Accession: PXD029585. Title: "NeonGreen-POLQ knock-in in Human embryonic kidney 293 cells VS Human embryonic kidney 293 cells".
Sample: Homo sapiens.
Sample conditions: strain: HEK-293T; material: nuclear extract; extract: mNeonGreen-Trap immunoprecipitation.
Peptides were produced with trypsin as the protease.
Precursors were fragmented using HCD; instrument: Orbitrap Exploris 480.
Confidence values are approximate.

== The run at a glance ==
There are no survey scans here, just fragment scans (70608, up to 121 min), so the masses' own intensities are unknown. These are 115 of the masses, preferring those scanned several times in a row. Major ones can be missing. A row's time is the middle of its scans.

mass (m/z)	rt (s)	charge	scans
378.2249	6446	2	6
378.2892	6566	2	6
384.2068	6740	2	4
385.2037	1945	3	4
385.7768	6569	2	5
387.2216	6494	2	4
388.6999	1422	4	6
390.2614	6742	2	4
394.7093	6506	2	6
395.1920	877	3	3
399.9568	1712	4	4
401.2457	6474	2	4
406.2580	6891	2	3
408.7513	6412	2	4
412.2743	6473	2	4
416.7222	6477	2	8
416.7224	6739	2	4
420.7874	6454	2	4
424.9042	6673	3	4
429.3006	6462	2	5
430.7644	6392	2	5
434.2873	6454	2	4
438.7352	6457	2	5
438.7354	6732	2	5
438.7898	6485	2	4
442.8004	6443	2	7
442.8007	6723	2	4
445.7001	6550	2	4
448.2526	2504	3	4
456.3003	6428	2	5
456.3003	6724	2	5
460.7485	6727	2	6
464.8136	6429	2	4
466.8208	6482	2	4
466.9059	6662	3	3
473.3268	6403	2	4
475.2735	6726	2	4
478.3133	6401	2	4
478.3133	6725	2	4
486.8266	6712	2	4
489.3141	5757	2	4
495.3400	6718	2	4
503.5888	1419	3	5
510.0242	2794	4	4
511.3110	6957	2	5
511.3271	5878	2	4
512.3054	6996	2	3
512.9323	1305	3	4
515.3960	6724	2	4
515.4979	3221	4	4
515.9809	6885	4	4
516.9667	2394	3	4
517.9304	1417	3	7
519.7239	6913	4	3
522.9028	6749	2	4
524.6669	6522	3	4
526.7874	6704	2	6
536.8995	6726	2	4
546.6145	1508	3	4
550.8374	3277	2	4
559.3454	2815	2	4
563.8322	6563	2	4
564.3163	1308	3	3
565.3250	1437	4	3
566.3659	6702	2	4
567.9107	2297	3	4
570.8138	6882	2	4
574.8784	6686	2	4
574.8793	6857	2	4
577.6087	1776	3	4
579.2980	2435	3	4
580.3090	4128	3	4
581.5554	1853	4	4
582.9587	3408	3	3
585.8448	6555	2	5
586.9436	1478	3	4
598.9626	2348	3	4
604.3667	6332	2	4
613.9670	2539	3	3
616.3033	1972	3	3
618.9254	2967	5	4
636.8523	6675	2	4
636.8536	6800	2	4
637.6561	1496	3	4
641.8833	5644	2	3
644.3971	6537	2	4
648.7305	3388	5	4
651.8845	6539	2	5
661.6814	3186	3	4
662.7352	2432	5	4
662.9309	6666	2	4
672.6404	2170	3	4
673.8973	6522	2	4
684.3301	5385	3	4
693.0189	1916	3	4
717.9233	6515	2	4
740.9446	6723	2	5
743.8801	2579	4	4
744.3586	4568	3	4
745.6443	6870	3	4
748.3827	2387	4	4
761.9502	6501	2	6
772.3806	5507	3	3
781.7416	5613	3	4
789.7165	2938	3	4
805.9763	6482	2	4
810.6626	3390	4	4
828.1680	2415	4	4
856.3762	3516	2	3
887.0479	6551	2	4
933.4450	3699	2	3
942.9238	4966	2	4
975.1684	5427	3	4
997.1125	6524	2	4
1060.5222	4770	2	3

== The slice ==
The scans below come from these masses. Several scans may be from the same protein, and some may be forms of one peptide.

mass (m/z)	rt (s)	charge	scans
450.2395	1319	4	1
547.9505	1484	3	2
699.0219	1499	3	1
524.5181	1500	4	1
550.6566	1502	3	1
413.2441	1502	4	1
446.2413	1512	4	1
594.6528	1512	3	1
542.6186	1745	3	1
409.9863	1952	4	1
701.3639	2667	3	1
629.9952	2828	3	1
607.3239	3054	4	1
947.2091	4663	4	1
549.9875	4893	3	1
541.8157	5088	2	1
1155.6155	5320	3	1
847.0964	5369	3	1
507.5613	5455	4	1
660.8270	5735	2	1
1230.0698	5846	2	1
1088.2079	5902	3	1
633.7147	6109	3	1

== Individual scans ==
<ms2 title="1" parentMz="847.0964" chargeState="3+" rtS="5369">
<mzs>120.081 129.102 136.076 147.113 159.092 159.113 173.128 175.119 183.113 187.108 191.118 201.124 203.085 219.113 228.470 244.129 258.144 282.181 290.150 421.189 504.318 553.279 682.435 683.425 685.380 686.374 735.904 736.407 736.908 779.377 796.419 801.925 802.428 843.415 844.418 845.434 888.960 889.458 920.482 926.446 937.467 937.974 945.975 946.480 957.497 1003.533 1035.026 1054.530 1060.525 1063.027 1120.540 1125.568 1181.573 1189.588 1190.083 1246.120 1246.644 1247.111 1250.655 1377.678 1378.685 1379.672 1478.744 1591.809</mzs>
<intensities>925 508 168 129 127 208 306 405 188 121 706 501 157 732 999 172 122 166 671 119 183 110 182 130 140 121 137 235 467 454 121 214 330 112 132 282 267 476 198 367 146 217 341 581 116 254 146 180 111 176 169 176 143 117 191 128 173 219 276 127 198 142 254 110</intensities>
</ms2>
What each peak is: 147.113 [y1+] | 553.279 [y4+] | 779.377 [y6+] | 926.446 [y7+] | 1054.530 [y8+] | 1250.655 [y10+] | 1478.744 [y13+] | 1591.809 [y14+] | 796.419 [y14++] | 920.482 [y16++] | 1063.027 [y19++] | 1120.540 [y20++] | 201.124 [b2+] | 129.102 [y1-H2O+] | 258.144 [y2-NH3+] | 183.113 [b2-H2O+] | 282.181 [b3-H2O+] | 173.128 [a2+] | 120.081 [immonium F]
Match: LSVDGPMTFLGGNPVKFPEMFQK, probability 99%
Source protein: Sal-like protein 1 (SALL1, Q9NSC2)

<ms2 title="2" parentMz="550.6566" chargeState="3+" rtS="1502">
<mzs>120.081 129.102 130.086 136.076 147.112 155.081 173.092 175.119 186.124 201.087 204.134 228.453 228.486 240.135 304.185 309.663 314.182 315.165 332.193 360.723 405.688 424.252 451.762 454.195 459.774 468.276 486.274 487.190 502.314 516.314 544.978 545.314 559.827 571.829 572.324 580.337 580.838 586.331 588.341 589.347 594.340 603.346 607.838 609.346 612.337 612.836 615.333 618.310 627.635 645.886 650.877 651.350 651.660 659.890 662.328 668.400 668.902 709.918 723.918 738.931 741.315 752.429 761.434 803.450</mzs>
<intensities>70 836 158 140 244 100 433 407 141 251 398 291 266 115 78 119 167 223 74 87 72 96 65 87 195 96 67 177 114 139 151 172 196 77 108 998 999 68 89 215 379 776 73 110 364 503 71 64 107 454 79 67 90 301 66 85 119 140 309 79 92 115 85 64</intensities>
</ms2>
What each peak is: 147.112 [y1+] | 204.134 [y2+] | 332.193 [y3+] | 803.450 [y8+] | 451.762 [y9++] | 424.252 [b7++] | 459.774 [b8++] | 516.314 [b9++] | 559.827 [b10++] | 603.346 [b11++] | 659.890 [b12++] | 723.918 [b13++] | 752.429 [b14++] | 129.102 [y1-H2O+] | 130.086 [y1-NH3+] | 186.124 [y2-H2O+] | 314.182 [y3-H2O+] | 315.165 [y3-NH3+] | 738.931 [y14-NH3++] | 618.310 [b5-NH3+] | 309.663 [b5-NH3++] | 594.340 [b11-H2O++] | 650.877 [b12-H2O++] | 544.978 [precursor-NH3+++] | 545.314 [precursor-NH3+++ iso1]
Match: RRQGHIVAISSIQGK, probability 99%
Source protein: Dehydrogenase/reductase SDR family member 7B (DHRS7B, Q6IAN0)

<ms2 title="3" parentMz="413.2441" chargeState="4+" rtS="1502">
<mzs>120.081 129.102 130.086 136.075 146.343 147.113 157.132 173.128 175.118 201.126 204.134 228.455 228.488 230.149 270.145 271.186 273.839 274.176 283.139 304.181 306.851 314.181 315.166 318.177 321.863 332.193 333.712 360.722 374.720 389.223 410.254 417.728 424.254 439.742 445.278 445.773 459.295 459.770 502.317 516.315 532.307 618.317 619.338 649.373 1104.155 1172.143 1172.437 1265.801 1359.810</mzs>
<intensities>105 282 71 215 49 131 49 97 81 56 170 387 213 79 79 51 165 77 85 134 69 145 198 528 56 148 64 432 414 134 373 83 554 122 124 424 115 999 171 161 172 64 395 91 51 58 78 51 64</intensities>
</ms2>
Same neutral mass as scan 2, at another charge and at about the same time. Shared peaks include scan 2's b7++, b8++, b9++, y1+, y2+ and y3+.
What each peak is: 147.113 [y1+] | 204.134 [y2+] | 332.193 [y3+] | 445.278 [y4+] | 532.307 [y5+] | 619.338 [y6+] | 318.177 [b5++] | 374.720 [b6++] | 424.254 [b7++] | 459.770 [b8++] | 306.851 [b8+++] | 516.315 [b9++] | 129.102 [y1-H2O+] | 130.086 [y1-NH3+] | 314.181 [y3-H2O+] | 315.166 [y3-NH3+] | 618.317 [b5-NH3+]
Match: RRQGHIVAISSIQGK, probability 99%
Source protein: Dehydrogenase/reductase SDR family member 7B (DHRS7B, Q6IAN0)

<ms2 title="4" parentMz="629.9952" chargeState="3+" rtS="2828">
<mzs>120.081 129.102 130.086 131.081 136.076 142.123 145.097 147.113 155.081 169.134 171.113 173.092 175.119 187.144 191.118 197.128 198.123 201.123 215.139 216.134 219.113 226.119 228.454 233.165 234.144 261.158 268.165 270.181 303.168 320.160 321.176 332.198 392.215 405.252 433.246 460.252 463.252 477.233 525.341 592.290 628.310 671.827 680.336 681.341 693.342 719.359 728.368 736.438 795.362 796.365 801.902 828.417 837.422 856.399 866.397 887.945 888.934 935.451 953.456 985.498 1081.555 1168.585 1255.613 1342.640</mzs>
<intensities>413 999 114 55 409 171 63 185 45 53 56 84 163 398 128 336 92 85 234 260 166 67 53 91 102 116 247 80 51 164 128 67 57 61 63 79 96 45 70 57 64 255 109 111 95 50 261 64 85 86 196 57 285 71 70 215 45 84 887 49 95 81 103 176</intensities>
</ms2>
What each peak is: 147.113 [y1+] | 234.144 [y2+] | 321.176 [y3+] | 392.215 [y4+] | 463.252 [y5+] | 592.290 [y6+] | 693.342 [y7+] | 856.399 [y8+] | 953.456 [y9+] | 477.233 [y9++] | 1081.555 [y10+] | 1168.585 [y11+] | 1255.613 [y12+] | 628.310 [y12++] | 1342.640 [y13+] | 671.827 [y13++] | 728.368 [y14++] | 801.902 [y15++] | 837.422 [y16++] | 887.945 [y17++] | 215.139 [b2+] | 433.246 [b4+] | 129.102 [y1-H2O+] | 130.086 [y1-NH3+] | 216.134 [y2-H2O+] | 303.168 [y3-H2O+] | 935.451 [y9-H2O+] | 719.359 [y14-H2O++] | 828.417 [y16-H2O++] | 197.128 [b2-H2O+] | 268.165 [b3-H2O+] | 187.144 [a2+] | 405.252 [a4+] | 145.097 [internal TA-CO] | 155.081 [internal TA-H2O] | 173.092 [internal TA] | 191.118 [internal AF-CO] | 201.123 [internal LS] | 219.113 [internal AF] | 233.165 [internal FL-CO] | 261.158 [internal FL] | 320.160 [internal TAF] | 332.198 [internal AFL] | 120.081 [immonium F] | 136.076 [immonium Y]
Match: ITAFLSSSKPYTEAASSK, probability 99%
Source protein: Unhealthy ribosome biogenesis protein 2 homolog (URB2, Q14146)
Likely also present: SKPGAAMVEM[+15.9949]ADGYAVDR/3 at m/z 628.63, with 175.119 [y1+] | 460.252 [y4+] | 680.336 [y6+] | 795.362 [y7+] | 866.397 [y8+]

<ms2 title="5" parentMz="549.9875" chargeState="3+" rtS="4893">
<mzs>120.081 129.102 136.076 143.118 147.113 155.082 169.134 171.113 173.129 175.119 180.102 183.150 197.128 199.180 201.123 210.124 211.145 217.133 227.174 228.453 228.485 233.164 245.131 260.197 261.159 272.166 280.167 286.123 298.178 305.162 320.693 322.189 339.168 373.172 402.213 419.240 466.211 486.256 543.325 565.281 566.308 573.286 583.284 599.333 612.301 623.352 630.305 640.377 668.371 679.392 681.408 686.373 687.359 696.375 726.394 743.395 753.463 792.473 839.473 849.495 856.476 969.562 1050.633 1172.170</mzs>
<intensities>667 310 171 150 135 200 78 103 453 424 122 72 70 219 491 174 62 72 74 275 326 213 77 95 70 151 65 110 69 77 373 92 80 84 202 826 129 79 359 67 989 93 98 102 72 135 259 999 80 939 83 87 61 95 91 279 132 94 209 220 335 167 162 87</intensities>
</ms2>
What each peak is: 175.119 [y1+] | 322.189 [y2+] | 419.240 [y3+] | 210.124 [y3++] | 566.308 [y4+] | 679.392 [y5+] | 792.473 [y6+] | 849.495 [y7+] | 227.174 [b2+] | 599.333 [b5+] | 686.373 [b6+] | 856.476 [b8+] | 969.562 [b9+] | 305.162 [y2-NH3+] | 402.213 [y3-NH3+] | 169.134 [b3-H2O++] | 199.180 [a2+] | 143.118 [internal LG-CO] | 171.113 [internal LG] | 173.129 [internal SL-CO] | 201.123 [internal SL] | 217.133 [internal FP-CO] | 233.164 [internal LF-CO] | 245.131 [internal FP] | 261.159 [internal LF] | 373.172 [internal KED] | 486.256 [internal IKED] | 120.081 [immonium F]
Match: IIKEDSLGILFPFR, probability 99%
Source protein: Sal-like protein 1 (SALL1, Q9NSC2)

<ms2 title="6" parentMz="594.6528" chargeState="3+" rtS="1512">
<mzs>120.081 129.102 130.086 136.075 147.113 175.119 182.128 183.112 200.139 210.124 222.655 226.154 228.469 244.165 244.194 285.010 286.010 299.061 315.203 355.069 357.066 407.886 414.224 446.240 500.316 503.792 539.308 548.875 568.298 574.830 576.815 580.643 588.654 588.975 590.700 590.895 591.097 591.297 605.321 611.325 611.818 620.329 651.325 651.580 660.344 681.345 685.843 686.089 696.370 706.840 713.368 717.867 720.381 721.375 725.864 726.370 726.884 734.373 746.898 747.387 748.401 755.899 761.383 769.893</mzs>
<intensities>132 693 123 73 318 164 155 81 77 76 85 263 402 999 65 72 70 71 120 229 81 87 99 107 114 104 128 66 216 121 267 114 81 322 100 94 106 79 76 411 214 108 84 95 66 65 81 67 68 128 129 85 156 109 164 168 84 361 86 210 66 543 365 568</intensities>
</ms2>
What each peak is: 147.113 [y1+] | 244.165 [y2+] | 315.203 [y3+] | 446.240 [y4+] | 576.815 [b10++] | 620.329 [b11++] | 734.373 [b13++] | 769.893 [b14++] | 129.102 [y1-H2O+] | 130.086 [y1-NH3+] | 726.370 [y14-H2O++] | 226.154 [b3-H2O++] | 568.298 [b10-NH3++] | 611.325 [b11-H2O++] | 611.818 [b11-NH3++] | 660.344 [b12-NH3++] | 725.864 [b13-NH3++] | 761.383 [b14-NH3++] | 588.654 [precursor-H2O+++] | 588.975 [precursor-NH3+++]
Match: RRRPSALEADSPMAPK, probability 90%
Source protein: Kinesin-like protein KIF18B (KIF18B, Q86Y91)

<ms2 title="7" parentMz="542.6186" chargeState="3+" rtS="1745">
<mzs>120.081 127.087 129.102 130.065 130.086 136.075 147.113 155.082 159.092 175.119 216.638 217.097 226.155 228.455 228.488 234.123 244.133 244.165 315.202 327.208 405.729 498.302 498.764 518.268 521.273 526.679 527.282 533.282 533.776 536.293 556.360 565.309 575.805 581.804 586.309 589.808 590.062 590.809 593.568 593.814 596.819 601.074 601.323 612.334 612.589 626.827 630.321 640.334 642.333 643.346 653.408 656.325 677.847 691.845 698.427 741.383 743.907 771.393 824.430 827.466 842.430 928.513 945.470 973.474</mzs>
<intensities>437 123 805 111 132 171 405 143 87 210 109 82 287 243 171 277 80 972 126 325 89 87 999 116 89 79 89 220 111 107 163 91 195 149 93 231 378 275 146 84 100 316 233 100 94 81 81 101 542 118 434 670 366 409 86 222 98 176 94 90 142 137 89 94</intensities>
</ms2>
Relative to scan 6, the neutral mass is about 156.10 Da lighter. Recurring here: scan 6's y1+, y2+ and y3+. Moved by the same mass, divided by the ion's charge: scan 6's b10++ to 498.764 (b9++ here), b13++ to 656.325 (b12++ here), b14++ to 691.845 (b13++ here).
What each peak is: 147.113 [y1+] | 244.165 [y2+] | 315.202 [y3+] | 630.321 [y6+] | 405.729 [b7++] | 498.764 [b9++] | 590.809 [b11++] | 656.325 [b12++] | 691.845 [b13++] | 129.102 [y1-H2O+] | 130.086 [y1-NH3+] | 226.155 [y2-H2O+] | 581.804 [b11-H2O++]
Match: RRPSALEADSPMAPK, probability 90%
Source protein: Kinesin-like protein KIF18B (KIF18B, Q86Y91)

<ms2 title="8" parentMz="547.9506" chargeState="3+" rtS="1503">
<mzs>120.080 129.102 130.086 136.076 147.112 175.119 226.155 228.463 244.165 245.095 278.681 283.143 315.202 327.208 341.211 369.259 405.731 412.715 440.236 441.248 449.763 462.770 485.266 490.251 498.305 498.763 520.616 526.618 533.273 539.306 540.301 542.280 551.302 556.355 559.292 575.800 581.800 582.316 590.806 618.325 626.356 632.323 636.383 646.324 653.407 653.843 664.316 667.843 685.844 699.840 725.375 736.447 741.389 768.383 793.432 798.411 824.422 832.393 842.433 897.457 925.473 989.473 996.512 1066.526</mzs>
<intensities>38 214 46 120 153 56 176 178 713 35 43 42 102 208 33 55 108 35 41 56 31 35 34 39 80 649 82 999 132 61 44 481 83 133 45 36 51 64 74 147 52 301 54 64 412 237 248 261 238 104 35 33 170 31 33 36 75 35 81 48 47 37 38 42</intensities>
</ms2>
Compared with scan 7, this peptide measures about 16.00 Da heavier. Recurring here: scan 7's b7++, b9++, b11++, y1+, y2+ and y3+. Moved by the same mass, divided by the ion's charge: scan 7's b12++ to 664.316, b13++ to 699.840, y6+ to 646.324.
What each peak is: 147.112 [y1+] | 244.165 [y2+] | 315.202 [y3+] | 559.292 [y5+] | 646.324 [y6+] | 832.393 [y8+] | 341.211 [b6++] | 405.731 [b7++] | 441.248 [b8++] | 996.512 [b9+] | 498.763 [b9++] | 542.280 [b10++] | 590.806 [b11++] | 664.316 [b12++] | 699.840 [b13++] | 129.102 [y1-H2O+] | 130.086 [y1-NH3+] | 226.155 [y2-H2O+] | 768.383 [y8-CH4SO+] | 551.302 [b5-NH3+] | 793.432 [b7-NH3+] | 490.251 [b9-NH3++] | 1066.526 [b10-NH3+] | 533.273 [b10-H2O++] | 581.800 [b11-H2O++] | 526.618 [precursor-CH4SO+++]
Match: RRPSALEADSPM[+15.9949]APK, probability 99%
Source protein: Kinesin-like protein KIF18B (KIF18B, Q86Y91)

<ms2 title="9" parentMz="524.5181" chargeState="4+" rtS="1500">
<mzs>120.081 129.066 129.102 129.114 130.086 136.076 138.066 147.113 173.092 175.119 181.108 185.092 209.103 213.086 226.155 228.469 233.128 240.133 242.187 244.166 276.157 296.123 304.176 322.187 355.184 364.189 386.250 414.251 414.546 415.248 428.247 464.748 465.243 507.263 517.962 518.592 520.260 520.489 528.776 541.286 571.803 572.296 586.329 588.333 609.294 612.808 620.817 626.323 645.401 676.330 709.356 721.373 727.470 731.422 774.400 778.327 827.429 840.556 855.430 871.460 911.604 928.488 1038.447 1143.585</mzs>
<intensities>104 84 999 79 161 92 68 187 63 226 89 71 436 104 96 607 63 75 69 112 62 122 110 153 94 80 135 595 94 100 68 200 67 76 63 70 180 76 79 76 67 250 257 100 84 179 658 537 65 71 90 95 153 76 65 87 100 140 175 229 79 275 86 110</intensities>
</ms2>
What each peak is: 175.119 [y1+] | 586.329 [y5+] | 774.400 [y7+] | 871.460 [y8+] | 928.488 [y9+] | 464.748 [y9++] | 528.776 [y10++] | 1143.585 [y11+] | 572.296 [y11++] | 620.817 [y12++] | 414.251 [b4+] | 626.323 [b6+] | 364.189 [b7++] | 855.430 [b8+] | 520.260 [b10++] | 612.808 [b12++] | 676.330 [y13-NH3++] | 609.294 [b6-NH3+] | 709.356 [b7-H2O+] | 355.184 [b7-H2O++] | 129.114 [a1+] | 386.250 [a4+] | 185.092 [internal PS] | 213.086 [internal PD] | 226.155 [internal PK]
Match: RGSLPDTQPSQGPSTPKGER, probability 99%
Source protein: Kinesin-like protein KIF18B (KIF18B, Q86Y91)

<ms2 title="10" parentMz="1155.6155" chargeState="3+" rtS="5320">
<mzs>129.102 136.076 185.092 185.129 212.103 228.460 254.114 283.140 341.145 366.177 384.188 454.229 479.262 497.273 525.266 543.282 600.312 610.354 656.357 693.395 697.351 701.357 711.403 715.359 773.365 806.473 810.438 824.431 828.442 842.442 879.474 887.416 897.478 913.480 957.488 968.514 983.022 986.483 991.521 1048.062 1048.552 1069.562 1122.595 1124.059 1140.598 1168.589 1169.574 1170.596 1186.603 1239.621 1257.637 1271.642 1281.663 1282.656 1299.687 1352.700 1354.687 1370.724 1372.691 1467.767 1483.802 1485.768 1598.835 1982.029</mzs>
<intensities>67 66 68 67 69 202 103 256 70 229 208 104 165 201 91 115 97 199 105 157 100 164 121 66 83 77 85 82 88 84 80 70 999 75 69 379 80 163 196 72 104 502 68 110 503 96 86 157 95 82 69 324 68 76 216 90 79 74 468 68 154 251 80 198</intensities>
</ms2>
What each peak is: 600.312 [y6+] | 701.357 [y7+] | 897.478 [y9+] | 968.514 [y10+] | 1069.562 [y11+] | 1140.598 [y12+] | 1271.642 [y13+] | 1372.691 [y14+] | 1485.768 [y15+] | 1598.835 [y16+] | 1982.029 [y20+] | 991.521 [y20++] | 1048.062 [y21++] | 185.129 [b2+] | 543.282 [b6+] | 656.357 [b7+] | 828.442 [b9+] | 957.488 [b10+] | 1170.596 [b12+] | 1257.637 [b13+] | 1370.724 [b14+] | 1483.802 [b15+] | 129.102 [y1-H2O+] | 879.474 [y9-H2O+] | 1122.595 [y12-H2O+] | 1354.687 [y14-H2O+] | 1467.767 [y15-H2O+] | 983.022 [y20-NH3++] | 525.266 [b6-H2O+] | 810.438 [b9-H2O+] | 1239.621 [b13-H2O+] | 1352.700 [b14-H2O+] | 185.092 [internal PS] | 283.140 [internal PGQ] | 384.188 [internal PGQT] | 497.273 [internal PGQTL] | 610.354 [internal PGQTLL]
Match: IAPSSSITAENVSILPGQTLLTMATAPVTGTTGHK, probability 99%
Source protein: Retinoblastoma-like protein 1 (RBL1, P28749)

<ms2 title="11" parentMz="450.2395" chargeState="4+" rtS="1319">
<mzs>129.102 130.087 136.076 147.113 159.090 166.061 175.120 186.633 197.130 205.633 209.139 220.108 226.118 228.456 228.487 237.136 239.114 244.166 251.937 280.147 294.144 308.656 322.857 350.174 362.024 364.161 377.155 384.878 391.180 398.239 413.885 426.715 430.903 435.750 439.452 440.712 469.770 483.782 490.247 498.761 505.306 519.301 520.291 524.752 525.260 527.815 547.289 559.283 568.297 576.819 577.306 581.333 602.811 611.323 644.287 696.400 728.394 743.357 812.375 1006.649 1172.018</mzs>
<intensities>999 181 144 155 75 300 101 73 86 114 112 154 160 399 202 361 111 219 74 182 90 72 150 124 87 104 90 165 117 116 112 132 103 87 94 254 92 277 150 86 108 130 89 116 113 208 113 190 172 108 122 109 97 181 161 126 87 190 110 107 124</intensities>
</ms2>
Compared with scan 6, this peptide measures about 15.99 Da heavier. Shared peaks include that scan's b10++, y1+ and y2+.
What each peak is: 147.113 [y1+] | 244.166 [y2+] | 559.283 [y5+] | 280.147 [y5++] | 743.357 [y14++] | 483.782 [b8++] | 322.857 [b8+++] | 519.301 [b9++] | 576.819 [b10++] | 384.878 [b10+++] | 413.885 [b11+++] | 129.102 [y1-H2O+] | 130.087 [y1-NH3+] | 398.239 [y4-CH4SO+] | 568.297 [b10-NH3++] | 611.323 [b11-H2O++]
Match: RRRPSALEADSPM[+15.9949]APK, probability 90%
Source protein: Kinesin-like protein KIF18B (KIF18B, Q86Y91)

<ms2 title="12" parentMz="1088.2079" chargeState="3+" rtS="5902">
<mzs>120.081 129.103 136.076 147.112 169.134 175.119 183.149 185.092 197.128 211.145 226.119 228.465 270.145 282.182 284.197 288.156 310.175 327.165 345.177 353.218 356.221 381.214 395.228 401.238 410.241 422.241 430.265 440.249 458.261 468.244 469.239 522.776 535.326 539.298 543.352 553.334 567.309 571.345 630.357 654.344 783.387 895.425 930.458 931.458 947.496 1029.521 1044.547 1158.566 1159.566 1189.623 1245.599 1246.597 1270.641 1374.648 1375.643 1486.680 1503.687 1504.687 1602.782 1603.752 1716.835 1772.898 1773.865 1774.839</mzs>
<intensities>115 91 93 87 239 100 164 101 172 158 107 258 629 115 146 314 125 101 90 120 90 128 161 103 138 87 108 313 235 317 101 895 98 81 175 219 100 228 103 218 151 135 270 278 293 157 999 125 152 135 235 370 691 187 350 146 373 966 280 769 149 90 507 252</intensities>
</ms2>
What each peak is: 175.119 [y1+] | 630.357 [y6+] | 947.496 [y9+] | 1044.547 [y10+] | 522.776 [y10++] | 1270.641 [y12+] | 226.119 [b3+] | 410.241 [b5+] | 783.387 [y15-H2O++] | 282.182 [internal APL] | 353.218 [internal APLA] | 381.214 [internal PVPS] | 395.228 [internal PSPL] | 136.076 [immonium Y]
Match: GAPLAQELCSESIPVPSPLCPEPPGYTGPVTR, probability 60%
Source protein: Kinesin-like protein KIF18B (KIF18B, Q86Y91), if the peptide is right

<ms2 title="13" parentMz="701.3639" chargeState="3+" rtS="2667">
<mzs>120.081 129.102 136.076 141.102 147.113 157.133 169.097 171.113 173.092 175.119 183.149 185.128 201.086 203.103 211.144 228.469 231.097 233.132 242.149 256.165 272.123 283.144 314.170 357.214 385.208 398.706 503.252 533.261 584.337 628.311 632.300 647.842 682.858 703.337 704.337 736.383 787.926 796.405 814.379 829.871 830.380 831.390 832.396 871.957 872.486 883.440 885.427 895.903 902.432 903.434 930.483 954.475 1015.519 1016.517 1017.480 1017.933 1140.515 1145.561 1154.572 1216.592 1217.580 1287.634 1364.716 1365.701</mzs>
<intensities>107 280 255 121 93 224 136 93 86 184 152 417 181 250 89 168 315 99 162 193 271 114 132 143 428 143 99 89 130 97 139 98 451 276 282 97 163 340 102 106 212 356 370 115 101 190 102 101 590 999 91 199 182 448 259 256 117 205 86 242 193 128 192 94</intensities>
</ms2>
What each peak is: 147.113 [y1+] | 584.337 [y6+] | 930.483 [y10+] | 1154.572 [y12+] | 1364.716 [y14+] | 682.858 [y14++] | 787.926 [y16++] | 231.097 [b2+] | 885.427 [b18++] | 129.102 [y1-H2O+] | 203.103 [a2+]
Match: TEEPAPIPISHSATSPPGSVK, probability 90%
Source protein: Sal-like protein 1 (SALL1, Q9NSC2)
Likely also present: IAAEIAQAEEQAR/2 at m/z 700.36, with 175.119 [y1+] | 185.128 [b2+] | 256.165 [b3+] | 385.208 [b4+] | 503.252 [y4+] | 632.300 [y5+] | 703.337 [y6+] | 831.390 [y7+] | 902.432 [y8+]

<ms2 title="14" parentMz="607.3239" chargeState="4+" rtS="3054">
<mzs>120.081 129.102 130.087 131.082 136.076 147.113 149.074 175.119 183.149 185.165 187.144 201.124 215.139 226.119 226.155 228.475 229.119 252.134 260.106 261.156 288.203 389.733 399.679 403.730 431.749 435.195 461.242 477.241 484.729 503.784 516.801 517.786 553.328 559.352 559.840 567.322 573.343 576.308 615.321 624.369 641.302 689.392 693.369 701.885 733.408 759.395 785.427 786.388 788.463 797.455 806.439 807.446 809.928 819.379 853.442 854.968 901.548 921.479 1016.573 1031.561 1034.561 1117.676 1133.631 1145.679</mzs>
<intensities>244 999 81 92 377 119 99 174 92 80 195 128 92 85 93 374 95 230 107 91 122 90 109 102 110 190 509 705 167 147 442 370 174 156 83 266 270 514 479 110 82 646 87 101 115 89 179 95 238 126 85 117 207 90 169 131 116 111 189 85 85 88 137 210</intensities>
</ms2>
What each peak is: 175.119 [y1+] | 615.321 [y6+] | 819.379 [y8+] | 641.302 [y13++] | 431.749 [b8++] | 516.801 [b10++] | 1145.679 [b11+] | 573.343 [b11++]
Match: RLSGPLHTLGIPPGPNCTPAQGSR, probability 90%
Source protein: Kinesin-like protein KIF18B (KIF18B, Q86Y91)

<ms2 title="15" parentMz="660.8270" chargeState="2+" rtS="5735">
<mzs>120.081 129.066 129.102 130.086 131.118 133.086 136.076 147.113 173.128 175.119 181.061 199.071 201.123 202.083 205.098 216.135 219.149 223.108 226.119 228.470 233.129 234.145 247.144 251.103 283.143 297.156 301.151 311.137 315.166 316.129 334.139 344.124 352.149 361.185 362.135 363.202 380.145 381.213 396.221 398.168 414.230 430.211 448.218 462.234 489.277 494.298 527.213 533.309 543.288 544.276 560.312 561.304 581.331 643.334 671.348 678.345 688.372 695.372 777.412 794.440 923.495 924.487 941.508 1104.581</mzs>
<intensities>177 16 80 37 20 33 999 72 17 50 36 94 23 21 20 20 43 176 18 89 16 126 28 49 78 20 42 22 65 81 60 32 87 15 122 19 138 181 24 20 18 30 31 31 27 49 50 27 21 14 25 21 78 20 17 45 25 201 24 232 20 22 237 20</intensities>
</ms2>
What each peak is: 147.113 [y1+] | 234.145 [y2+] | 381.213 [y3+] | 494.298 [y4+] | 581.331 [y5+] | 695.372 [y6+] | 794.440 [y7+] | 941.508 [y8+] | 1104.581 [y9+] | 380.145 [b3+] | 527.213 [b4+] | 129.102 [y1-H2O+] | 130.086 [y1-NH3+] | 216.135 [y2-H2O+] | 363.202 [y3-H2O+] | 678.345 [y6-NH3+] | 777.412 [y7-NH3+] | 923.495 [y8-H2O+] | 924.487 [y8-NH3+] | 544.276 [y9-NH3++] | 199.071 [b2-H2O+] | 362.135 [b3-H2O+] | 352.149 [a3+] | 173.128 [internal SL-CO] | 201.123 [internal SL] | 202.083 [internal NS] | 219.149 [internal FV-CO] | 223.108 [internal SY-CO] | 247.144 [internal FV] | 251.103 [internal SY] | 283.143 [internal YF-CO] | 297.156 [internal NSL-H2O] | 301.151 [internal VNS] | 311.137 [internal YF] | 315.166 [internal NSL] | 361.185 [internal FVN] | 398.168 [internal SYF] | 448.218 [internal FVNS] | 462.234 [internal NSLF] | 120.081 [immonium F] | 136.076 [immonium Y]
Match: [+42.0106]-SSYFVNSLFSK, probability 99%
Source protein: Homeobox protein Hox-B8 (HOXB8, P17481)

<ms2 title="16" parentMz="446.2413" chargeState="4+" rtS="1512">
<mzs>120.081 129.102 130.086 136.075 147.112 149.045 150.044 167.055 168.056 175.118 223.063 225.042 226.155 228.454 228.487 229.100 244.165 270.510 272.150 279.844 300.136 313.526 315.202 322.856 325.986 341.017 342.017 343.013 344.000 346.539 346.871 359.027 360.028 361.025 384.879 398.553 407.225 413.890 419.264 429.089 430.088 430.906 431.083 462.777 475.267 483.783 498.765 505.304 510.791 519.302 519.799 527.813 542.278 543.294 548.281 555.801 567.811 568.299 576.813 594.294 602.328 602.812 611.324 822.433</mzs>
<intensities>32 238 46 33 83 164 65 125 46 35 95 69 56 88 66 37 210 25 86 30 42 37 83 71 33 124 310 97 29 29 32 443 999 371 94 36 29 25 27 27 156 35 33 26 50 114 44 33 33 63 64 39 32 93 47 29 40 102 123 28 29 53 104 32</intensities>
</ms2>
The same neutral mass as scan 6, in a different charge state and at about the same time. Recurring here: scan 6's b10++, y1+, y2+ and y3+.
What each peak is: 147.112 [y1+] | 244.165 [y2+] | 315.202 [y3+] | 543.294 [y5+] | 272.150 [y5++] | 419.264 [b7++] | 279.844 [b7+++] | 483.783 [b8++] | 322.856 [b8+++] | 519.302 [b9++] | 346.539 [b9+++] | 576.813 [b10++] | 384.879 [b10+++] | 413.890 [b11+++] | 129.102 [y1-H2O+] | 130.086 [y1-NH3+] | 226.155 [b3-H2O++] | 475.267 [b8-NH3++] | 510.791 [b9-NH3++] | 567.811 [b10-H2O++] | 568.299 [b10-NH3++] | 611.324 [b11-H2O++] | 300.136 [internal PMA] | 346.871 [b9+++ iso1] | 519.799 [b9++ iso1]
Match: RRRPSALEADSPMAPK, probability 99%
Source protein: Kinesin-like protein KIF18B (KIF18B, Q86Y91)

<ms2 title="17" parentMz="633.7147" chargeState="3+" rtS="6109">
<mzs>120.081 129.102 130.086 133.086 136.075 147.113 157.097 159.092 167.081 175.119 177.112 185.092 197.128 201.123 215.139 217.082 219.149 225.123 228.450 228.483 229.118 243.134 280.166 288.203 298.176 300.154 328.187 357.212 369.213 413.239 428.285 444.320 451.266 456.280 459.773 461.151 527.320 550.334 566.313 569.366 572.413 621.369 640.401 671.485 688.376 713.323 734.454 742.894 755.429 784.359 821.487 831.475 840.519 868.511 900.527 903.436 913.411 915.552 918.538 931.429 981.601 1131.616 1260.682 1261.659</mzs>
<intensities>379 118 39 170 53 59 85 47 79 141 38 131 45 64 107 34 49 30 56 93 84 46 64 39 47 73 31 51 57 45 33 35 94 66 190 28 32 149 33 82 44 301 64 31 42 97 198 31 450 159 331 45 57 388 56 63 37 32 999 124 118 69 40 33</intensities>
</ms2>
What each peak is: 175.119 [y1+] | 288.203 [y2+] | 451.266 [y3+] | 550.334 [y4+] | 621.369 [y5+] | 734.454 [y6+] | 821.487 [y7+] | 918.538 [y8+] | 459.773 [y8++] | 456.280 [b4+] | 569.366 [b5+] | 640.401 [b6+] | 755.429 [b7+] | 868.511 [b8+] | 981.601 [b9+] | 900.527 [y8-H2O+] | 369.213 [b7-H2O++] | 428.285 [a4+] | 840.519 [a8+] | 157.097 [internal PS-CO] | 167.081 [internal PS-H2O] | 185.092 [internal PS] | 201.123 [internal SL] | 229.118 [internal DL] | 280.166 [internal LPS-H2O] | 298.176 [internal LPS] | 300.154 [internal LAD] | 328.187 [internal DVI] | 413.239 [internal ILAD] | 136.075 [immonium Y]
Match: KDVILADLLPSLAVYLR, probability 99%
Source protein: Dehydrogenase/reductase SDR family member 7B (DHRS7B, Q6IAN0)

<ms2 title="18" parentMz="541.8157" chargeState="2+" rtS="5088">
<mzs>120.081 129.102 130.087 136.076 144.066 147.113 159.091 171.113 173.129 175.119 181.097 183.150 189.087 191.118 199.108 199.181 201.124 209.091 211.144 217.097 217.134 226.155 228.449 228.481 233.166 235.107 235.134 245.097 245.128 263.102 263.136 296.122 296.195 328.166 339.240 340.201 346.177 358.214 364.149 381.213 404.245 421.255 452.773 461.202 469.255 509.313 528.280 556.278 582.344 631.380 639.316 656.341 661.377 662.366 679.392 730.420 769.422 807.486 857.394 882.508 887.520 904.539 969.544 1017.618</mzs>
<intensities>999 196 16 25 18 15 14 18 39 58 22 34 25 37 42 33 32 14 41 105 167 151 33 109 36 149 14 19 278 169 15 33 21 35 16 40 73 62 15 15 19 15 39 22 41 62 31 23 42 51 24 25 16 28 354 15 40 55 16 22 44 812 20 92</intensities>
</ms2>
What each peak is: 147.113 [y1+] | 381.213 [y3+] | 528.280 [y4+] | 656.341 [y5+] | 769.422 [y6+] | 882.508 [y7+] | 969.544 [y8+] | 201.124 [b2+] | 129.102 [y1-H2O+] | 130.087 [y1-NH3+] | 639.316 [y5-NH3+] | 296.195 [b3-H2O+] | 173.129 [a2+] | 120.081 [immonium F]
Match: LSLIQFFSK, probability 99%
Source protein: Retinoblastoma-like protein 1 (RBL1, P28749)
Likely also present: FDTPFLPKPLFFR/3 at m/z 542.30, with 175.119 [y1+] | 263.102 [b2+] | 364.149 [b3+] | 461.202 [b4+] | 469.255 [y3+] | 679.392 [y5+] | 807.486 [y6+] | 904.539 [y7+] | 1017.618 [y8+]

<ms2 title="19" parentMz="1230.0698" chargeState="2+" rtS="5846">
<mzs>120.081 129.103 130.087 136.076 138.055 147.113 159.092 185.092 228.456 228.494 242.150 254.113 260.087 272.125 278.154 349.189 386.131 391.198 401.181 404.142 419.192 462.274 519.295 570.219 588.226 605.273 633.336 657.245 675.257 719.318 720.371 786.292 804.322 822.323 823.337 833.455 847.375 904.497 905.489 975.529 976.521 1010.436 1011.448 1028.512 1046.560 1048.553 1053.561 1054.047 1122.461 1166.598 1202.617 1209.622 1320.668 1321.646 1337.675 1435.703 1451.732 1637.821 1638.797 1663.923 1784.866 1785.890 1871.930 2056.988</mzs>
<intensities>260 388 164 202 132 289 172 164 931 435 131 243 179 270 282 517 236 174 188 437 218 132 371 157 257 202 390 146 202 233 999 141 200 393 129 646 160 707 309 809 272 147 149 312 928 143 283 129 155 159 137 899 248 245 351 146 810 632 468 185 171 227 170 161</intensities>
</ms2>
What each peak is: 147.113 [y1+] | 278.154 [y2+] | 349.189 [y3+] | 462.274 [y4+] | 519.295 [y5+] | 633.336 [y6+] | 720.371 [y7+] | 833.455 [y8+] | 904.497 [y9+] | 975.529 [y10+] | 1046.560 [y11+] | 1209.622 [y12+] | 1337.675 [y13+] | 1451.732 [y14+] | 1637.821 [y15+] | 1784.866 [y16+] | 1871.930 [y17+] | 1028.512 [y19++] | 404.142 [b5+] | 588.226 [b7+] | 675.257 [b8+] | 822.323 [b9+] | 1122.461 [b11+] | 129.103 [y1-H2O+] | 130.087 [y1-NH3+] | 1320.668 [y13-NH3+] | 386.131 [b5-H2O+] | 570.219 [b7-H2O+] | 657.245 [b8-H2O+] | 804.322 [b9-H2O+] | 185.092 [internal PS] | 242.150 [internal GLA] | 254.113 [internal PSS-H2O] | 260.087 [internal SGD] | 272.125 [internal PSS] | 419.192 [internal PSSF] | 605.273 [internal PSSFW] | 719.318 [internal PSSFWN] | 120.081 [immonium F] | 136.076 [immonium Y] | 159.092 [immonium W]
Match: SGSGDPSSFWNQYAAALSNGLAMK, probability 99%
Source protein: Sal-like protein 1 (SALL1, Q9NSC2)

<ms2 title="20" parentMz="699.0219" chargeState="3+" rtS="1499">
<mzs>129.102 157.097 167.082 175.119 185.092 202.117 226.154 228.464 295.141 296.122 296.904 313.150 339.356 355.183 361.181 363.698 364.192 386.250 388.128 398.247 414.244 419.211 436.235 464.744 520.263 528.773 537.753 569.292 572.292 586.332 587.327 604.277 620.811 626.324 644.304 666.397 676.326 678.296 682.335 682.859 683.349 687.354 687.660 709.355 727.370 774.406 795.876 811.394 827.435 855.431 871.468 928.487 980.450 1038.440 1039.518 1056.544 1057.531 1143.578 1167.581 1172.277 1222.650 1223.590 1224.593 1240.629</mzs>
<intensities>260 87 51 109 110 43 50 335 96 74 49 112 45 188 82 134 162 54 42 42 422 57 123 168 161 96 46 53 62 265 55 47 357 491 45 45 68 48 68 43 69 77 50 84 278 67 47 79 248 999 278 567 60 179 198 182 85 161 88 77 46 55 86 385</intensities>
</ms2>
Same neutral mass as scan 9, at another charge and at about the same time. The peaks in common include that scan's y7+, y8+, y9+, y9++, y10++, y11+, y11++ and y12++.
What each peak is: 175.119 [y1+] | 361.181 [y3+] | 586.332 [y5+] | 774.406 [y7+] | 871.468 [y8+] | 436.235 [y8++] | 928.487 [y9+] | 464.744 [y9++] | 1056.544 [y10+] | 528.773 [y10++] | 1143.578 [y11+] | 572.292 [y11++] | 1240.629 [y12+] | 620.811 [y12++] | 414.244 [b4+] | 626.324 [b6+] | 727.370 [b7+] | 364.192 [b7++] | 855.431 [b8+] | 1039.518 [b10+] | 520.263 [b10++] | 1167.581 [b11+] | 1224.593 [b12+] | 1223.590 [y12-NH3+] | 676.326 [y13-NH3++] | 709.355 [b7-H2O+] | 355.183 [b7-H2O++] | 419.211 [b8-H2O++] | 386.250 [a4+] | 827.435 [a8+] | 157.097 [internal PS-CO] | 167.082 [internal PS-H2O] | 185.092 [internal PS] | 226.154 [internal PK] | 295.141 [internal QPS-H2O] | 313.150 [internal QPS]
Match: RGSLPDTQPSQGPSTPKGER, probability 99%
Source protein: Kinesin-like protein KIF18B (KIF18B, Q86Y91)

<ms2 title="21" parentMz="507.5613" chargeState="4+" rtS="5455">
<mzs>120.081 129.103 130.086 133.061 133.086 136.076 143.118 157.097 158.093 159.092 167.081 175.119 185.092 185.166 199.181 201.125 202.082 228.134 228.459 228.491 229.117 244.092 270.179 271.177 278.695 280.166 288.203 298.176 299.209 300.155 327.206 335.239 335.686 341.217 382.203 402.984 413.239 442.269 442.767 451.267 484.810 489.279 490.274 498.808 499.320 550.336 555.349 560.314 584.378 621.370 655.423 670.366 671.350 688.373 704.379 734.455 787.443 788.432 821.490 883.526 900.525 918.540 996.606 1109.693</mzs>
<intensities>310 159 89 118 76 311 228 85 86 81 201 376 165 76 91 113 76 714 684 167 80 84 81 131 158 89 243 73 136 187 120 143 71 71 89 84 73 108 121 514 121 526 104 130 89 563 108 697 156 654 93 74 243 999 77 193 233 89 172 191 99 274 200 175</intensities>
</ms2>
Compared with scan 17, the neutral mass is about 128.09 Da heavier. The peaks in common include scan 17's y1+, y2+, y3+, y4+, y5+, y6+, y7+ and y8+. Moved by the same mass: that scan's b4+ to 584.378 (b5+ here), b7+ to 883.526 (b8+ here), b8+ to 996.606 (b9+ here), b9+ to 1109.693 (b10+ here).
What each peak is: 175.119 [y1+] | 288.203 [y2+] | 451.267 [y3+] | 550.336 [y4+] | 621.370 [y5+] | 734.455 [y6+] | 821.490 [y7+] | 918.540 [y8+] | 129.103 [b2++] | 584.378 [b5+] | 883.526 [b8+] | 442.269 [b8++] | 996.606 [b9+] | 498.808 [b9++] | 1109.693 [b10+] | 555.349 [b10++] | 158.093 [y1-NH3+] | 271.177 [y2-NH3+] | 900.525 [y8-H2O+] | 280.166 [internal LPS-H2O] | 298.176 [internal LPS] | 300.155 [internal LAD] | 413.239 [internal ILAD] | 136.076 [immonium Y] | 442.767 [b8++ iso1]
Match: KKDVILADLLPSLAVYLR, probability 99%
Source protein: Dehydrogenase/reductase SDR family member 7B (DHRS7B, Q6IAN0)

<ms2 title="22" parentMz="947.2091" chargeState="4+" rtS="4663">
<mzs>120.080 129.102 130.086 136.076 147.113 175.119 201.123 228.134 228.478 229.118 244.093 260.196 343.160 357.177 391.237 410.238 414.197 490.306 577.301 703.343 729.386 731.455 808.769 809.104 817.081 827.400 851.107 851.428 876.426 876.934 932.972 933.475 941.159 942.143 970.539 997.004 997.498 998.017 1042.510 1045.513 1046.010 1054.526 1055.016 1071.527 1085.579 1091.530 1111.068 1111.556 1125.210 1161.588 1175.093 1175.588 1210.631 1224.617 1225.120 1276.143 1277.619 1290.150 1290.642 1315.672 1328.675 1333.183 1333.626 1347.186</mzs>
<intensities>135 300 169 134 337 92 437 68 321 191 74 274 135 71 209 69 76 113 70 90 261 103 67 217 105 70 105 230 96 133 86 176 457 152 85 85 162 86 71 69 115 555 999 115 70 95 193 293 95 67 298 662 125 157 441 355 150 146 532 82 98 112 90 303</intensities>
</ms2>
What each peak is: 175.119 [y1+] | 729.386 [y6+] | 1085.579 [y9+] | 1328.675 [y11+] | 1071.527 [y18++] | 1276.143 [y22++] | 851.107 [y22+++] | 229.118 [b2+] | 343.160 [b3+] | 414.197 [b4+] | 201.123 [a2+] | 120.080 [immonium F]
Match: DLNATFDLSEEPPSKPSFHECIGWDKIPQELSR, probability 90%
Source protein: Kinesin-like protein KIF18B (KIF18B, Q86Y91)

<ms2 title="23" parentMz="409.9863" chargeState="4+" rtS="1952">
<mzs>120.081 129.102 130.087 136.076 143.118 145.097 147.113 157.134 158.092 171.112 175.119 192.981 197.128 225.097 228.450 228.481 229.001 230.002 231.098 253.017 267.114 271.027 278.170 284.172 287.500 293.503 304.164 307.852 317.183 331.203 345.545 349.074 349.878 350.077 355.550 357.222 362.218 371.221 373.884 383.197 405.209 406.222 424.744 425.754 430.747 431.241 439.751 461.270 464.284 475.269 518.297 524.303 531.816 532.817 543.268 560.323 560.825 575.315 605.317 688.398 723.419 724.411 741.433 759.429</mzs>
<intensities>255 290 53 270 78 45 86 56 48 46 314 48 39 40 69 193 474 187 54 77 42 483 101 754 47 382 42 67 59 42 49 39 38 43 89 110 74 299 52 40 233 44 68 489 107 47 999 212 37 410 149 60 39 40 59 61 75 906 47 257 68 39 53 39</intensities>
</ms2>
What each peak is: 175.119 [y1+] | 304.164 [y2+] | 405.209 [y3+] | 518.297 [y4+] | 575.315 [y5+] | 688.398 [y6+] | 759.429 [y7+] | 278.170 [b4++] | 741.433 [b6+] | 371.221 [b6++] | 439.751 [b7++] | 293.503 [b7+++] | 475.269 [b8++] | 317.183 [b8+++] | 531.816 [b9++] | 560.323 [b10++] | 373.884 [b10+++] | 158.092 [y1-NH3+] | 723.419 [b6-H2O+] | 724.411 [b6-NH3+] | 362.218 [b6-H2O++] | 430.747 [b7-H2O++] | 431.241 [b7-NH3++] | 143.118 [internal LG-CO] | 171.112 [internal LG] | 225.097 [internal SH] | 231.098 [internal TE] | 560.825 [b10++ iso1]
Match: RRIEVSHALGLTER, probability 99%
Source protein: Homeobox protein Hox-B8 (HOXB8, P17481) (or a close relative)

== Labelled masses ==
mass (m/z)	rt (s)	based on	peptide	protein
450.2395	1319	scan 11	RRRPSALEADSPM[+15.9949]APK	KIF18B
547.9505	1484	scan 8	RRPSALEADSPM[+15.9949]APK	KIF18B
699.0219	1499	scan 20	RGSLPDTQPSQGPSTPKGER	KIF18B
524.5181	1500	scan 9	RGSLPDTQPSQGPSTPKGER	KIF18B
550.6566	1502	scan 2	RRQGHIVAISSIQGK	DHRS7B
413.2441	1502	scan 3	RRQGHIVAISSIQGK	DHRS7B
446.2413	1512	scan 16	RRRPSALEADSPMAPK	KIF18B
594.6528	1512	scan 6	RRRPSALEADSPMAPK	KIF18B
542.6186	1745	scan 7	RRPSALEADSPMAPK	KIF18B
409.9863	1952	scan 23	RRIEVSHALGLTER	HOXB8 (or a close relative)
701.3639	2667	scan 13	TEEPAPIPISHSATSPPGSVK	SALL1
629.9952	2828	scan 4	ITAFLSSSKPYTEAASSK	URB2
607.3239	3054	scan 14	RLSGPLHTLGIPPGPNCTPAQGSR	KIF18B
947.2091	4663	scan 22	DLNATFDLSEEPPSKPSFHECIGWDKIPQELSR	KIF18B
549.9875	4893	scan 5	IIKEDSLGILFPFR	SALL1
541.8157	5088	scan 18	LSLIQFFSK	RBL1
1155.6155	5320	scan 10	IAPSSSITAENVSILPGQTLLTMATAPVTGTTGHK	RBL1
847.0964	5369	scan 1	LSVDGPMTFLGGNPVKFPEMFQK	SALL1
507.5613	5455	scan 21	KKDVILADLLPSLAVYLR	DHRS7B
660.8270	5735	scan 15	[+42.0106]-SSYFVNSLFSK	HOXB8
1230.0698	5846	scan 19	SGSGDPSSFWNQYAAALSNGLAMK	SALL1
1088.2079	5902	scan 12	GAPLAQELCSESIPVPSPLCPEPPGYTGPVTR (uncertain)	KIF18B, if the peptide is right
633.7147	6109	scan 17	KDVILADLLPSLAVYLR	DHRS7B

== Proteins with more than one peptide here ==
- Scans 1, 5, 13 and 19: 4 peptides of Sal-like protein 1 (SALL1, Q9NSC2). These scans cover residues 572-592, 980-993, 1197-1219 and 1225-1248 of its 1324 residues.
- Scans 2, 3, 17 and 21: 3 peptides of Dehydrogenase/reductase SDR family member 7B (DHRS7B, Q6IAN0). These scans cover residues 184-198 and 284-301 of its 325 residues.
- Scans 6, 7, 8, 9, 11, 14, 16, 20 and 22: 5 peptides of Kinesin-like protein KIF18B (KIF18B, Q86Y91). These scans cover residues 599-622, 629-644, 660-679 and 719-751 of its 852 residues. Scan 12 may belong here too.
- Scans 10 and 18: 2 peptides of Retinoblastoma-like protein 1 (RBL1, P28749). These scans cover residues 96-104 and 683-717 of its 1068 residues.
- Scans 15 and 23: 2 peptides of Homeobox protein Hox-B8 (HOXB8, P17481). These scans cover residues 2-12 and 175-188 of its 243 residues. 1 of the peptides could also come from a close relative.